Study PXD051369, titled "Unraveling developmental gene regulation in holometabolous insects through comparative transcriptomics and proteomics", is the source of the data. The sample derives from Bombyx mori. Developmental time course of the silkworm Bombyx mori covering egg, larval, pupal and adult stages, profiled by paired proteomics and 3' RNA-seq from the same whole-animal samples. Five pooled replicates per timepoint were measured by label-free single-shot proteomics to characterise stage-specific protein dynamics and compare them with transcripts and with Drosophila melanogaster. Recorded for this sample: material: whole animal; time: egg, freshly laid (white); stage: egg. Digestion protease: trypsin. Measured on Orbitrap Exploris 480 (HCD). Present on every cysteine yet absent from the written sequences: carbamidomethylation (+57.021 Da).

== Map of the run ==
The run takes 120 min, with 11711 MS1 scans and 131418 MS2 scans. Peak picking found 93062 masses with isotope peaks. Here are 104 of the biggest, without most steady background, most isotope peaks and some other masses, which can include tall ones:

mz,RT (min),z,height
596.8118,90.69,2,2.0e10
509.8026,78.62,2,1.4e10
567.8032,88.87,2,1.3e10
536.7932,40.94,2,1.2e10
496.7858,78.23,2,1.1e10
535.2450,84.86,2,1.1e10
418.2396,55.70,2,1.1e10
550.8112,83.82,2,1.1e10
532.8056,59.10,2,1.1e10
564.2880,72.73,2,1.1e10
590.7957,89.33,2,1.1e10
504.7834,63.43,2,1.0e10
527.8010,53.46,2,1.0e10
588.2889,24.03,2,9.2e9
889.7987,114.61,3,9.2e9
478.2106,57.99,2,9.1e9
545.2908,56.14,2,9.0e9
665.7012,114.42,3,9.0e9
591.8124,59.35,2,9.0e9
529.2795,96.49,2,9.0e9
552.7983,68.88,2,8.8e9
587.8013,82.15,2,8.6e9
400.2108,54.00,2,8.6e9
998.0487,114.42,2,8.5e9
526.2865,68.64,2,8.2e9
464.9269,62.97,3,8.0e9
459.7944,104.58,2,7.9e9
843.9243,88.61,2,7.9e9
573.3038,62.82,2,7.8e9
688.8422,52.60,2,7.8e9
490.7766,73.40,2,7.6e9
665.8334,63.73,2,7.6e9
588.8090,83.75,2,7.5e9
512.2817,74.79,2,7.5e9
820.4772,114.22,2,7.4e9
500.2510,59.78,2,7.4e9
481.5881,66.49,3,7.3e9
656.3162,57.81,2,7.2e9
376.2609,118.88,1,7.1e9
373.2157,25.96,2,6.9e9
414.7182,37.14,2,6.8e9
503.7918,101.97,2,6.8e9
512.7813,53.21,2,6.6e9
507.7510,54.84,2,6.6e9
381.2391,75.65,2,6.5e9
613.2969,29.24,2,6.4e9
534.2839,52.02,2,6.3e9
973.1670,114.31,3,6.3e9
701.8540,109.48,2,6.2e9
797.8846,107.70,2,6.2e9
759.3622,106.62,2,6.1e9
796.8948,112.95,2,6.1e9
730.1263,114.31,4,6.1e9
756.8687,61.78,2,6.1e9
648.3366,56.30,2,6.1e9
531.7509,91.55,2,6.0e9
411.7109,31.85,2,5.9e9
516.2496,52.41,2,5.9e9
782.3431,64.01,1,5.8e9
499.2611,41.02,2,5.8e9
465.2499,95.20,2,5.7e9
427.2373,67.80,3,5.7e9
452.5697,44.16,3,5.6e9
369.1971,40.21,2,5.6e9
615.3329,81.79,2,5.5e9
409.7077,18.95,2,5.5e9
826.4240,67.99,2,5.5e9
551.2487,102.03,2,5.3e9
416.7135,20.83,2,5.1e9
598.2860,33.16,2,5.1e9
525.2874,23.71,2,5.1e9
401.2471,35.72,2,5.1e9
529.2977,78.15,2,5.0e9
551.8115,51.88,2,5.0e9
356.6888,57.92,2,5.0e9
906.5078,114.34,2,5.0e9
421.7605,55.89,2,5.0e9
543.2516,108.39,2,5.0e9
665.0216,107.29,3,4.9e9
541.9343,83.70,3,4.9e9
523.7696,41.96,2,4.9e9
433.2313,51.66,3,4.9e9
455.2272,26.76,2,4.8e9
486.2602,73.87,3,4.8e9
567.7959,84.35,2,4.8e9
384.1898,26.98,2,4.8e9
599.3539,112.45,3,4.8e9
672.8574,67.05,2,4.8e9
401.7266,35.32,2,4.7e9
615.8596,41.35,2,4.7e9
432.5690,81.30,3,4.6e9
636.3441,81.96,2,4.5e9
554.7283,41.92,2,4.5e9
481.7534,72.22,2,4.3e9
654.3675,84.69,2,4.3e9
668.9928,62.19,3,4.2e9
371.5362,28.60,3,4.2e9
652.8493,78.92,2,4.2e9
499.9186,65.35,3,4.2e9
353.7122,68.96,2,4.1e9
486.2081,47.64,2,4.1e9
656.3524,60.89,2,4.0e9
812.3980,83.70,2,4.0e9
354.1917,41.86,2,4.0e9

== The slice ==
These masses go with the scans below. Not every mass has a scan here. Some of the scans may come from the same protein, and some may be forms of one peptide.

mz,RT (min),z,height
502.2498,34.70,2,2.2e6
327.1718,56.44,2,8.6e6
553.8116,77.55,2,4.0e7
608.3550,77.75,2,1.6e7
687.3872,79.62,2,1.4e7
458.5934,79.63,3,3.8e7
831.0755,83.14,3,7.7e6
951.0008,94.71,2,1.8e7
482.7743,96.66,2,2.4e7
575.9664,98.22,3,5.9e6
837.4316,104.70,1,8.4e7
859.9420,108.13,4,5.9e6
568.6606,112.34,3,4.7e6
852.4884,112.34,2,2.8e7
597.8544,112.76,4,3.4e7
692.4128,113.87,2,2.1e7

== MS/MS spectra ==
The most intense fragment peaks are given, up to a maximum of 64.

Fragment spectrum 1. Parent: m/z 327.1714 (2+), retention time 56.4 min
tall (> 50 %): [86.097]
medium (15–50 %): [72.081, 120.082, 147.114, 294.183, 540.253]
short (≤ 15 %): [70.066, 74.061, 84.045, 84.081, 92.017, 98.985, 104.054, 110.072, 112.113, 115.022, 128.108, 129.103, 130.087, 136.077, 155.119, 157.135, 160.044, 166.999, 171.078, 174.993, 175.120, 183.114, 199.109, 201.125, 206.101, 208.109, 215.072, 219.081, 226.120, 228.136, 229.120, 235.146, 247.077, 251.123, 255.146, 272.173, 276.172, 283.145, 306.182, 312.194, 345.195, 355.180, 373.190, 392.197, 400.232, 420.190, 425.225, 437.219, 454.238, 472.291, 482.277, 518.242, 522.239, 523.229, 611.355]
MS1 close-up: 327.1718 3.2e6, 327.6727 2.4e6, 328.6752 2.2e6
Plausible peptides: no reliable match

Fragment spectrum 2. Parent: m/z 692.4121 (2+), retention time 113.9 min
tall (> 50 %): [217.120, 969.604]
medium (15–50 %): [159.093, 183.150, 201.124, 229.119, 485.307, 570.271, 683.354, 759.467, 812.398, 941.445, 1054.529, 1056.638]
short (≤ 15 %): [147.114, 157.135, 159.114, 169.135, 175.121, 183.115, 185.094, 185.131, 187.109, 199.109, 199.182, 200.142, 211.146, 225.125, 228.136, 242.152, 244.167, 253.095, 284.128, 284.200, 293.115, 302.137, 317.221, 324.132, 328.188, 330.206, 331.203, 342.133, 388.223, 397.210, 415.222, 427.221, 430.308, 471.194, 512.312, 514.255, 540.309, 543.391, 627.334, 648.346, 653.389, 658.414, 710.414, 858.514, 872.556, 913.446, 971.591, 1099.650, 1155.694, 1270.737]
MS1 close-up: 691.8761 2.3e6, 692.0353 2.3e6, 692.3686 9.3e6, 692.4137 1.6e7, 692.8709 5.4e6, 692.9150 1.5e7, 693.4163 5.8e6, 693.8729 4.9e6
Plausible peptides: {"LDVSPITDIIGIK": "high, 99%"}
Protein: Electron transfer flavoprotein subunit alpha (A0A8R2LUX5)
Ions assigned: y1 = 147.11 | y3 = 317.22 | y4 = 430.31 | y5 = 543.39 | y6 = 658.41 | y7 = 759.47 | y8 = 872.56 | y9 = 969.60 | y9++ = 485.31 | y10 = 1056.64 | y11 = 1155.69 | y12 = 1270.74 | b2 = 229.12 | b3 = 328.19 | b4 = 415.22 | b4-H2O = 397.21 | a2 = 201.12 | int. DVS-H2O = 284.13 | int. IIG = 284.20 | int. DVS = 302.14 | int. PITD = 427.22 | int. PITDI = 540.31 | int. PITDII = 653.39

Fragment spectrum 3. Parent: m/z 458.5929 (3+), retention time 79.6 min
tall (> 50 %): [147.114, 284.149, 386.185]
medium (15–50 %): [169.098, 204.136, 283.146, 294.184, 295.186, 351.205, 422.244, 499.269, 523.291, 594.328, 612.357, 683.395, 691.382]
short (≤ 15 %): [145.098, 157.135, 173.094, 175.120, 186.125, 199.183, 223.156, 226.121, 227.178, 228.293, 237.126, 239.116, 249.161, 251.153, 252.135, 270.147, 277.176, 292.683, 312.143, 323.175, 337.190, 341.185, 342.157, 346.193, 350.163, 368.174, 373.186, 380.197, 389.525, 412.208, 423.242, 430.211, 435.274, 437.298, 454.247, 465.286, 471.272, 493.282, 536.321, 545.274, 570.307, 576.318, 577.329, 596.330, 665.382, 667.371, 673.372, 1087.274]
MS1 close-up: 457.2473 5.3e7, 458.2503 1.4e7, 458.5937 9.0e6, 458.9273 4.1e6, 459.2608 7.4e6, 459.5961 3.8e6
Plausible peptides: {"FTHILAPATAFGK": "high, 99%"}
Protein: Electron transfer flavoprotein subunit alpha (A0A8R2LUX5)
Ions assigned: y1 = 147.11 | y2 = 204.14 | y3 = 351.21 | y4 = 422.24 | y5 = 523.29 | y6 = 594.33 | y7 = 691.38 | y7++ = 346.19 | b3 = 386.19 | b4 = 499.27 | b5 = 612.36 | b6 = 683.40 | y2-H2O = 186.13 | y6-H2O = 576.32 | y7-H2O = 673.37 | y7-H2O++ = 337.19 | b3-H2O = 368.17 | b6-H2O = 665.38 | a4 = 471.27 | int. AT-CO = 145.10 | int. AP = 169.10 | int. AT = 173.09 | int. IL-CO = 199.18 | int. HI-CO = 223.16 | int. IL = 227.18 | int. TH = 239.12 | int. HI = 251.15 | int. PAT-H2O = 252.14 | int. PAT = 270.15 | int. APAT = 341.19 | int. HILA = 435.27 | int. THIL = 465.29 | int. PATAFG = 545.27

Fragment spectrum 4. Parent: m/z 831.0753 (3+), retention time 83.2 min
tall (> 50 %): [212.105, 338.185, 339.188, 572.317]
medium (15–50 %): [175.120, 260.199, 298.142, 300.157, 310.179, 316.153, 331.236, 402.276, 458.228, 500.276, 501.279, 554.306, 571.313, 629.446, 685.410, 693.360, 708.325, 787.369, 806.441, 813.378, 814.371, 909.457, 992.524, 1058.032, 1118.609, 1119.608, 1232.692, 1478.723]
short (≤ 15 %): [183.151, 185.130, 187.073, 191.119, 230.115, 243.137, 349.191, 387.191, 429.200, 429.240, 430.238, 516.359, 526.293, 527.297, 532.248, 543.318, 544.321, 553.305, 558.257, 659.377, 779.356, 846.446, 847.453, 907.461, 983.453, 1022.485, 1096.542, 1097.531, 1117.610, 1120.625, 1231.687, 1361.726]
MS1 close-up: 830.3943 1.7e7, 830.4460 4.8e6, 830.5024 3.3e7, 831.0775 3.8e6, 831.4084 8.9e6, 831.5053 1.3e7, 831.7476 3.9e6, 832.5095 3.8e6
Plausible peptides: {"GTAFPAEPLEGGSAAIDKAPEGDYK": "fairly high, 90%"}
Protein: Electron transfer flavoprotein subunit alpha (A0A8R2LUX5)
Ions assigned: y2 = 310.18 | y6 = 708.33 | y7 = 779.36 | y8 = 907.46 | y9 = 1022.49 | y15 = 1478.72 | y18++ = 909.46 | y21++ = 1058.03 | b3 = 230.12 | b3-H2O = 212.11

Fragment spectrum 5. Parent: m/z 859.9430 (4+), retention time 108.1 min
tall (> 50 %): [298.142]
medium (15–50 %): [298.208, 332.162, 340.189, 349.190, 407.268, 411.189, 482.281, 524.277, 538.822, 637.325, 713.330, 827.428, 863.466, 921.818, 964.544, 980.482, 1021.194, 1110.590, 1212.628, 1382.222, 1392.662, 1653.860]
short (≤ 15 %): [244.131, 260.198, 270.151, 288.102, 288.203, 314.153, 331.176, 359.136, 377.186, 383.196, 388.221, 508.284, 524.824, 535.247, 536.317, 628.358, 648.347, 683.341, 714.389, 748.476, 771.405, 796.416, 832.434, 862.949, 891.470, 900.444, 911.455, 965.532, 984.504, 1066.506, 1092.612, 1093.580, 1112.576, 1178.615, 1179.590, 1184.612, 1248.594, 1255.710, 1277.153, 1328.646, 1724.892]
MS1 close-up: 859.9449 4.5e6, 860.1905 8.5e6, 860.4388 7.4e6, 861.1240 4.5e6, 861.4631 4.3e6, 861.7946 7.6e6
Against scan 4, the neutral mass is about 945.54 Da heavier. Shifted by that mass, divided by the ion's charge: scan 4's y2 to 1255.71 (y10 here), y6 to 1653.86 (y14 here), y7 to 1724.89 (y15 here), y18++ to 1382.22 (y26++ here).
Plausible peptides: {"GTAFPAEPLEGGSAAIDKAPEGDYKTDLVEFLK": "fairly high, 90%"}
Protein: Electron transfer flavoprotein subunit alpha (A0A8R2LUX5)
Ions assigned: y2 = 260.20 | y3 = 407.27 | y4 = 536.32 | y6 = 748.48 | y8 = 964.54 | y10 = 1255.71 | y10++ = 628.36 | y12++ = 714.39 | y14 = 1653.86 | y14++ = 827.43 | y15 = 1724.89 | y15++ = 862.95 | y17++ = 984.50 | y23++ = 1212.63 | y24++ = 1277.15 | y26++ = 1382.22 | y26+++ = 921.82 | y31+++ = 1093.58 | b4 = 377.19 | a4 = 349.19 | int. PAE = 298.14 | int. EPL = 340.19 | int. PAEPL = 508.28 | int. PAEPLE = 637.33

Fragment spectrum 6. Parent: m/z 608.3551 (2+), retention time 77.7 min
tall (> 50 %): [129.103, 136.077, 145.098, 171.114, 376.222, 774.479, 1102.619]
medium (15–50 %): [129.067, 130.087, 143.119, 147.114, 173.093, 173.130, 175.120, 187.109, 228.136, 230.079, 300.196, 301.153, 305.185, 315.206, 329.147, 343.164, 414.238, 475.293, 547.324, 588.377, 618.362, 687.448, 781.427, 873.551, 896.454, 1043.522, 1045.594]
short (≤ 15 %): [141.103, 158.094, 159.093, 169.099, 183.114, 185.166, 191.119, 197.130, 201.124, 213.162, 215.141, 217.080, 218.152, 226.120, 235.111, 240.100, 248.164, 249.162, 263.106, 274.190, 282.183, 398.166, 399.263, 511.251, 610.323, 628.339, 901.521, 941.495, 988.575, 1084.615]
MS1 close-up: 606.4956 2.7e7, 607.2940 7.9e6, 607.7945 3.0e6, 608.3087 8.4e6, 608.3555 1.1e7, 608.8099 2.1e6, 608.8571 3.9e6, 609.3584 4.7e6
Plausible peptides: {"IGGDVSVLVAGTK": "high, 99%"}
Protein: Electron transfer flavoprotein subunit alpha (A0A8R2LUX5)
Ions assigned: y1 = 147.11 | y2 = 248.16 | y3 = 305.19 | y4 = 376.22 | y5 = 475.29 | y6 = 588.38 | y7 = 687.45 | y8 = 774.48 | y9 = 873.55 | y10 = 988.58 | y11 = 1045.59 | y12 = 1102.62 | b2 = 171.11 | b3 = 228.14 | b4 = 343.16 | b7 = 628.34 | y1-H2O = 129.10 | y1-NH3 = 130.09 | y12-H2O = 1084.62 | b6-H2O = 511.25 | b7-H2O = 610.32 | a2 = 143.12 | int. AG = 129.07 | int. VS-H2O = 169.10 | int. VL-CO = 185.17 | int. VS = 187.11 | int. VL = 213.16 | int. GGD = 230.08 | int. SVL-H2O = 282.18 | int. SVL = 300.20 | int. GGDV = 329.15 | int. VSVL = 399.26
Probably mixed in: TAFDYASTLAR [z=2] - b2 = 173.09 | y1 = 175.12 | y5 = 547.32 | y6 = 618.36 | y7 = 781.43 | y8 = 896.45 | y9 = 1043.52

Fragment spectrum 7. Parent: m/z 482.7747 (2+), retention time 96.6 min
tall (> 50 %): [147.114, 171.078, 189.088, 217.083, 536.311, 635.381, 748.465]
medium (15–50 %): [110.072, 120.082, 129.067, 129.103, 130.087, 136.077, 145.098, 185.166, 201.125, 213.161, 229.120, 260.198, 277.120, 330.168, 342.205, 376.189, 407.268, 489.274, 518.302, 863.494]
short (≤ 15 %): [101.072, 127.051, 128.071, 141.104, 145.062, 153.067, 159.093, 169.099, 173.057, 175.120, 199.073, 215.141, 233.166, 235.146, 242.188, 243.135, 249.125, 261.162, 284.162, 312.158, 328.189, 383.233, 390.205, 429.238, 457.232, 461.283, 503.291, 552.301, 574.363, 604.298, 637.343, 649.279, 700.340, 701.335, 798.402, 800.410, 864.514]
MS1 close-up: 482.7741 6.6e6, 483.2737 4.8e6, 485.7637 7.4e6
Against scan 5, the neutral mass is about 2472.21 Da lighter. Recurring here: scan 5's y2, y3, y4 and y6.
Plausible peptides: {"TDLVEFLK": "high, 99%"}
Protein: Electron transfer flavoprotein subunit alpha (A0A8R2LUX5)
Ions assigned: y1 = 147.11 | y2 = 260.20 | y3 = 407.27 | y4 = 536.31 | y5 = 635.38 | y6 = 748.47 | y7 = 863.49 | b2 = 217.08 | b3 = 330.17 | b4 = 429.24 | y1-H2O = 129.10 | y1-NH3 = 130.09 | y2-H2O = 242.19 | y4-H2O = 518.30 | b2-H2O = 199.07 | b3-H2O = 312.16 | a2 = 189.09 | int. LV-CO = 185.17 | int. DL-CO = 201.13 | int. LV = 213.16 | int. DL = 229.12 | int. FL-CO = 233.17 | int. EF-CO = 249.13 | int. FL = 261.16 | int. EF = 277.12 | int. DLV = 328.19 | int. LVE = 342.21 | int. VEF = 376.19 | int. EFL = 390.21 | int. DLVE = 457.23 | int. LVEF = 489.27 | immonium F = 120.08

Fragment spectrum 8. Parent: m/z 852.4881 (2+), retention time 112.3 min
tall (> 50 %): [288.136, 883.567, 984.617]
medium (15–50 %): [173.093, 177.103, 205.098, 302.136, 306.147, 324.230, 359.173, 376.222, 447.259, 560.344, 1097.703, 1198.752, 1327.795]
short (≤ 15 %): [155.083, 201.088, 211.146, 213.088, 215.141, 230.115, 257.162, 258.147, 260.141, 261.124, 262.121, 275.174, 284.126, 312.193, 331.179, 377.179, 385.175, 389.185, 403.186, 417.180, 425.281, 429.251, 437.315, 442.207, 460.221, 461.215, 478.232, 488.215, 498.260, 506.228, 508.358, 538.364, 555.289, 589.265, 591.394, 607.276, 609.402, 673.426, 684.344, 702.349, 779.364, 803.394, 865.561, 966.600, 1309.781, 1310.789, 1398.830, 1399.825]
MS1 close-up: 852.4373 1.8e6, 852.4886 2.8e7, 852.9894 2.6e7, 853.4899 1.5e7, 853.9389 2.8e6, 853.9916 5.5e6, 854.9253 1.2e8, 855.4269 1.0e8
Plausible peptides: {"GFTAETLTPLILATQK": "high, 99%"}
Protein: Electron transfer flavoprotein subunit alpha (A0A8R2LUX5)
Ions assigned: y2 = 275.17 | y3 = 376.22 | y4 = 447.26 | y5 = 560.34 | y6 = 673.43 | y8 = 883.57 | y9 = 984.62 | y10 = 1097.70 | y11 = 1198.75 | y12 = 1327.80 | y13 = 1398.83 | b2 = 205.10 | b3 = 306.15 | b5 = 506.23 | b6 = 607.28 | y2-H2O = 257.16 | y2-NH3 = 258.15 | y4-H2O = 429.25 | y8-H2O = 865.56 | y9-H2O = 966.60 | y12-H2O = 1309.78 | b3-H2O = 288.14 | b4-H2O = 359.17 | b5-H2O = 488.22 | b6-H2O = 589.27 | b7-H2O = 702.35 | b8-H2O = 803.39 | a2 = 177.10 | a5 = 478.23 | int. TA-H2O = 155.08 | int. TA = 173.09 | int. AE = 201.09 | int. PL = 211.15 | int. TL = 215.14 | int. TQ = 230.12 | int. TAE-H2O = 284.13 | int. TAE = 302.14 | int. LTP = 312.19 | int. PLI = 324.23 | int. TAET = 403.19 | int. LTPL = 425.28 | int. PLIL = 437.32 | int. PLILAT = 609.40 | y12-H2O M+1 = 1310.79 | y13 M+1 = 1399.83

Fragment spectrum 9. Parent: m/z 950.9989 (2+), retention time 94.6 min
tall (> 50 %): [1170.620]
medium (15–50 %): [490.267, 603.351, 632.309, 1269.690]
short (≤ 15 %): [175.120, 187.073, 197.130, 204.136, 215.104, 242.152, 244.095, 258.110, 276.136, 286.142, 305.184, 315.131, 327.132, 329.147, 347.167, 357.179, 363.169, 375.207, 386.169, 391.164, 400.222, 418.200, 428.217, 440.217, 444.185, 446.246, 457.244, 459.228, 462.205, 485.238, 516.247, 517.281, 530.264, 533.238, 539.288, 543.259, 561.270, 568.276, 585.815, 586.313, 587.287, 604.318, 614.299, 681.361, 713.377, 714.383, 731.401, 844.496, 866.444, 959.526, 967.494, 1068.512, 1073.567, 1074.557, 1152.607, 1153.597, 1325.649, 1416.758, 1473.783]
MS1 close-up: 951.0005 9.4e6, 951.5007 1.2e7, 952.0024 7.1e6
Plausible peptides: {"AAVDAGFVPNDLQIGQTGK": "high, 99%"}
Protein: Electron transfer flavoprotein subunit alpha (A0A8R2LUX5)
Ions assigned: y2 = 204.14 | y3 = 305.18 | y5 = 490.27 | y6 = 603.35 | y8 = 844.50 | y9 = 959.53 | y10 = 1073.57 | y11 = 1170.62 | y11++ = 585.82 | y12 = 1269.69 | y13 = 1416.76 | y14 = 1473.78 | b3 = 242.15 | b4 = 357.18 | b5 = 428.22 | b6 = 485.24 | b7 = 632.31 | y7-NH3 = 714.38 | y11-H2O = 1152.61 | y11-NH3 = 1153.60 | b7-H2O = 614.30 | a5 = 400.22 | a6 = 457.24 | int. DA = 187.07 | int. VP = 197.13 | int. VD = 215.10 | int. DAG = 244.10 | int. AGF = 276.14 | int. AVD = 286.14 | int. PND = 327.13 | int. AGFV = 375.21 | int. DAGF = 391.16 | int. PNDL = 440.22 | int. PNDLQ = 568.28 | int. PNDLQI = 681.36 | y11++ M+1 = 586.31

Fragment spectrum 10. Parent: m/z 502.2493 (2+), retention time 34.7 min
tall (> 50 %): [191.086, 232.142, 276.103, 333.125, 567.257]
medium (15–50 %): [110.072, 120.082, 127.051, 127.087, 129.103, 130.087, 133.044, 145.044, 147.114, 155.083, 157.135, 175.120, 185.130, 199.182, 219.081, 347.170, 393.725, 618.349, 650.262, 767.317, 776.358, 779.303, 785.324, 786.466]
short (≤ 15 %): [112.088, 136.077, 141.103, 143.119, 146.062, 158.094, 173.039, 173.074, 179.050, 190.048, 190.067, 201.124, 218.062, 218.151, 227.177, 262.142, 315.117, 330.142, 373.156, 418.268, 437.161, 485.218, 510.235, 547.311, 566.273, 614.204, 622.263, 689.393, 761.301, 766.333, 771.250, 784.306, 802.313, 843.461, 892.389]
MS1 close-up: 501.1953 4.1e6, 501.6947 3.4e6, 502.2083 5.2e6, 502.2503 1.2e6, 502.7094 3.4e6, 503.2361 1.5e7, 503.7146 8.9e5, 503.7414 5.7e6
Plausible peptides: {"CGPAAESIAK": "fairly high, 90%"}
Protein: Electron transfer flavoprotein subunit alpha (A0A8R2LUX5)
Ions assigned: y1 = 147.11 | y2 = 218.15 | y4 = 418.27 | y5 = 547.31 | y6 = 618.35 | y7 = 689.39 | y8++ = 393.73 | y9 = 843.46 | b2 = 218.06 | b3 = 315.12 | y1-H2O = 129.10 | y1-NH3 = 130.09 | y2-NH3 = 201.12 | a1 = 133.04 | a2 = 190.07

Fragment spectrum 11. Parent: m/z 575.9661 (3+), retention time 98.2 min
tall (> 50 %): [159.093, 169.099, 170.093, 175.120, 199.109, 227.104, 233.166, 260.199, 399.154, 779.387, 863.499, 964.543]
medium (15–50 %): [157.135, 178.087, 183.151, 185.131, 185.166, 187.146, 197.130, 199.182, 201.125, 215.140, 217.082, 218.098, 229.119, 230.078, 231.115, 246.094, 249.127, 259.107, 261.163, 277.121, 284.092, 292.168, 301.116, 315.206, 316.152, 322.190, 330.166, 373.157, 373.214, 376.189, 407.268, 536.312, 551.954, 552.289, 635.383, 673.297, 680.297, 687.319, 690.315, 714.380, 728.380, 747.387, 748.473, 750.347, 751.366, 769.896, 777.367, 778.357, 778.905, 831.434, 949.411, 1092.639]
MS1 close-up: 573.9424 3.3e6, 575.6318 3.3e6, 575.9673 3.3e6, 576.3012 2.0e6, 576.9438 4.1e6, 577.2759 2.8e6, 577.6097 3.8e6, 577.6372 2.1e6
Plausible peptides: {"APEGDYKTDLVEFLK with an M+1 precursor": "high, 99%"}
Protein: Electron transfer flavoprotein subunit alpha (A0A8R2LUX5)
Ions assigned: y2 = 260.20 | y3 = 407.27 | y4 = 536.31 | y5 = 635.38 | y6 = 748.47 | y7 = 863.50 | y8 = 964.54 | y9 = 1092.64 | y12++ = 714.38 | y13++ = 778.91 | y14+++ = 551.95 | b2 = 169.10 | y13-H2O++ = 769.90 | int. TDL = 330.17 | int. VEF = 376.19 | int. PEGD = 399.15 | int. PEGDYK = 690.32 | y14+++ M+1 = 552.29

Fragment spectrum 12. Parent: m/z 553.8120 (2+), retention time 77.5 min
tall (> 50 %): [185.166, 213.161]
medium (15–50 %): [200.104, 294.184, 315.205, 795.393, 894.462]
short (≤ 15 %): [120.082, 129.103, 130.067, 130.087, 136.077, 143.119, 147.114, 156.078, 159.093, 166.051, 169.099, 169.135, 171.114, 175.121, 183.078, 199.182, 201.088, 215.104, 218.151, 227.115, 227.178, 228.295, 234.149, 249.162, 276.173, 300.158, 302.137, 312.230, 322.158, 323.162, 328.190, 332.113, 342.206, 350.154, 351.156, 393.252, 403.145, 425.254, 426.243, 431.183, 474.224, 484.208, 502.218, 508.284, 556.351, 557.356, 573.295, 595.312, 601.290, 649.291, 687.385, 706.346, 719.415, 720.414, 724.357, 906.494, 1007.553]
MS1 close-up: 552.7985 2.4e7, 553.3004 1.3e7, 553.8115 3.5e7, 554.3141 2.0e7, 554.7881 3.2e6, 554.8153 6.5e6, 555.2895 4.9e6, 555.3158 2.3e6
Plausible peptides: {"VLVAESDVFK": "high, 99%"}
Protein: Electron transfer flavoprotein subunit alpha (A0A8R2LUX5)
Ions assigned: y1 = 147.11 | y2 = 294.18 | y3 = 393.25 | y4 = 508.28 | y5 = 595.31 | y6 = 724.36 | y7 = 795.39 | y8 = 894.46 | y9 = 1007.55 | b2 = 213.16 | b3 = 312.23 | y1-H2O = 129.10 | y1-NH3 = 130.09 | y2-H2O = 276.17 | y6-H2O = 706.35 | a2 = 185.17 | int. VA-CO = 143.12 | int. VA = 171.11 | int. AE-H2O = 183.08 | int. AE = 201.09 | int. DV = 215.10 | int. VAE = 300.16 | int. SDV = 302.14 | int. ESD = 332.11 | int. ESDV = 431.18 | immonium F = 120.08

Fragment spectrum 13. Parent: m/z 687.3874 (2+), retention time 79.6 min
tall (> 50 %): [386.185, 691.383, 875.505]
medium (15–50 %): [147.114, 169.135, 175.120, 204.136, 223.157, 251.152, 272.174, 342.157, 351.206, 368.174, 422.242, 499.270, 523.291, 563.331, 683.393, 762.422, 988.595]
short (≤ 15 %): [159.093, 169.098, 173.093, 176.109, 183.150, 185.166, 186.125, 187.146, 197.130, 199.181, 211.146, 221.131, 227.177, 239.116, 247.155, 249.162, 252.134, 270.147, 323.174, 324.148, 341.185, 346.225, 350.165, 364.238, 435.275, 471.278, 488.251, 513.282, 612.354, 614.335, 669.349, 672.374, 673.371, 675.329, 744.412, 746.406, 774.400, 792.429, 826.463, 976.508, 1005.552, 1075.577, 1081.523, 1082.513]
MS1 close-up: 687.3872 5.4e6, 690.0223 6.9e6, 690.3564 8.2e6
The same neutral mass as scan 3, at another charge and at about the same time. The peaks in common include scan 3's b5, b6, y1, y2, y3, y4, y5 and y7.
Plausible peptides: {"FTHILAPATAFGK": "high, 99%"}
Protein: Electron transfer flavoprotein subunit alpha (A0A8R2LUX5)
Ions assigned: y1 = 147.11 | y2 = 204.14 | y3 = 351.21 | y4 = 422.24 | y5 = 523.29 | y7 = 691.38 | y8 = 762.42 | y9 = 875.51 | y10 = 988.60 | y11++ = 563.33 | b3 = 386.19 | b4 = 499.27 | b5 = 612.35 | b6 = 683.39 | b12++ = 614.34 | y2-H2O = 186.13 | y7-H2O = 673.37 | y8-H2O = 744.41 | b3-H2O = 368.17 | b10-H2O = 1005.55 | a2 = 221.13 | a4 = 471.28 | int. AP = 169.10 | int. AT = 173.09 | int. IL-CO = 199.18 | int. HI-CO = 223.16 | int. IL = 227.18 | int. TH = 239.12 | int. HI = 251.15 | int. PAT-H2O = 252.13 | int. PAT = 270.15 | int. APAT = 341.19 | int. HIL = 364.24 | int. HILA = 435.28 | int. PATAF = 488.25

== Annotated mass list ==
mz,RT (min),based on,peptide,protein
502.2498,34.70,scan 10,CGPAAESIAK,Electron transfer flavoprotein subunit alpha (A0A8R2LUX5)
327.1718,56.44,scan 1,no label,-
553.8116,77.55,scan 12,VLVAESDVFK,Electron transfer flavoprotein subunit alpha (A0A8R2LUX5)
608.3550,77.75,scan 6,IGGDVSVLVAGTK,Electron transfer flavoprotein subunit alpha (A0A8R2LUX5)
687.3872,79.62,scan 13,FTHILAPATAFGK,Electron transfer flavoprotein subunit alpha (A0A8R2LUX5)
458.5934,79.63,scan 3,FTHILAPATAFGK,Electron transfer flavoprotein subunit alpha (A0A8R2LUX5)
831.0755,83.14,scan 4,GTAFPAEPLEGGSAAIDKAPEGDYK,Electron transfer flavoprotein subunit alpha (A0A8R2LUX5)
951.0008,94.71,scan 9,AAVDAGFVPNDLQIGQTGK,Electron transfer flavoprotein subunit alpha (A0A8R2LUX5)
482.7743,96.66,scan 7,TDLVEFLK,Electron transfer flavoprotein subunit alpha (A0A8R2LUX5)
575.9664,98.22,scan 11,APEGDYKTDLVEFLK with an M+1 precursor,Electron transfer flavoprotein subunit alpha (A0A8R2LUX5)
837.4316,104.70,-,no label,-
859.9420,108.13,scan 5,GTAFPAEPLEGGSAAIDKAPEGDYKTDLVEFLK,Electron transfer flavoprotein subunit alpha (A0A8R2LUX5)
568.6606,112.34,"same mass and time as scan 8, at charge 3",GFTAETLTPLILATQK,Electron transfer flavoprotein subunit alpha (A0A8R2LUX5)
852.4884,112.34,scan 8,GFTAETLTPLILATQK,Electron transfer flavoprotein subunit alpha (A0A8R2LUX5)
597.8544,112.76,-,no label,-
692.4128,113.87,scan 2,LDVSPITDIIGIK,Electron transfer flavoprotein subunit alpha (A0A8R2LUX5)

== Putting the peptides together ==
- Scans 2, 3, 4, 5, 6, 7, 8, 9, 10, 11, 12 and 13: 11 peptides of Electron transfer flavoprotein subunit alpha (A0A8R2LUX5). These scans cover residues 46-68, 75-100, 104-116, 126-138, 169-201 and 250-268 of its 330 residues.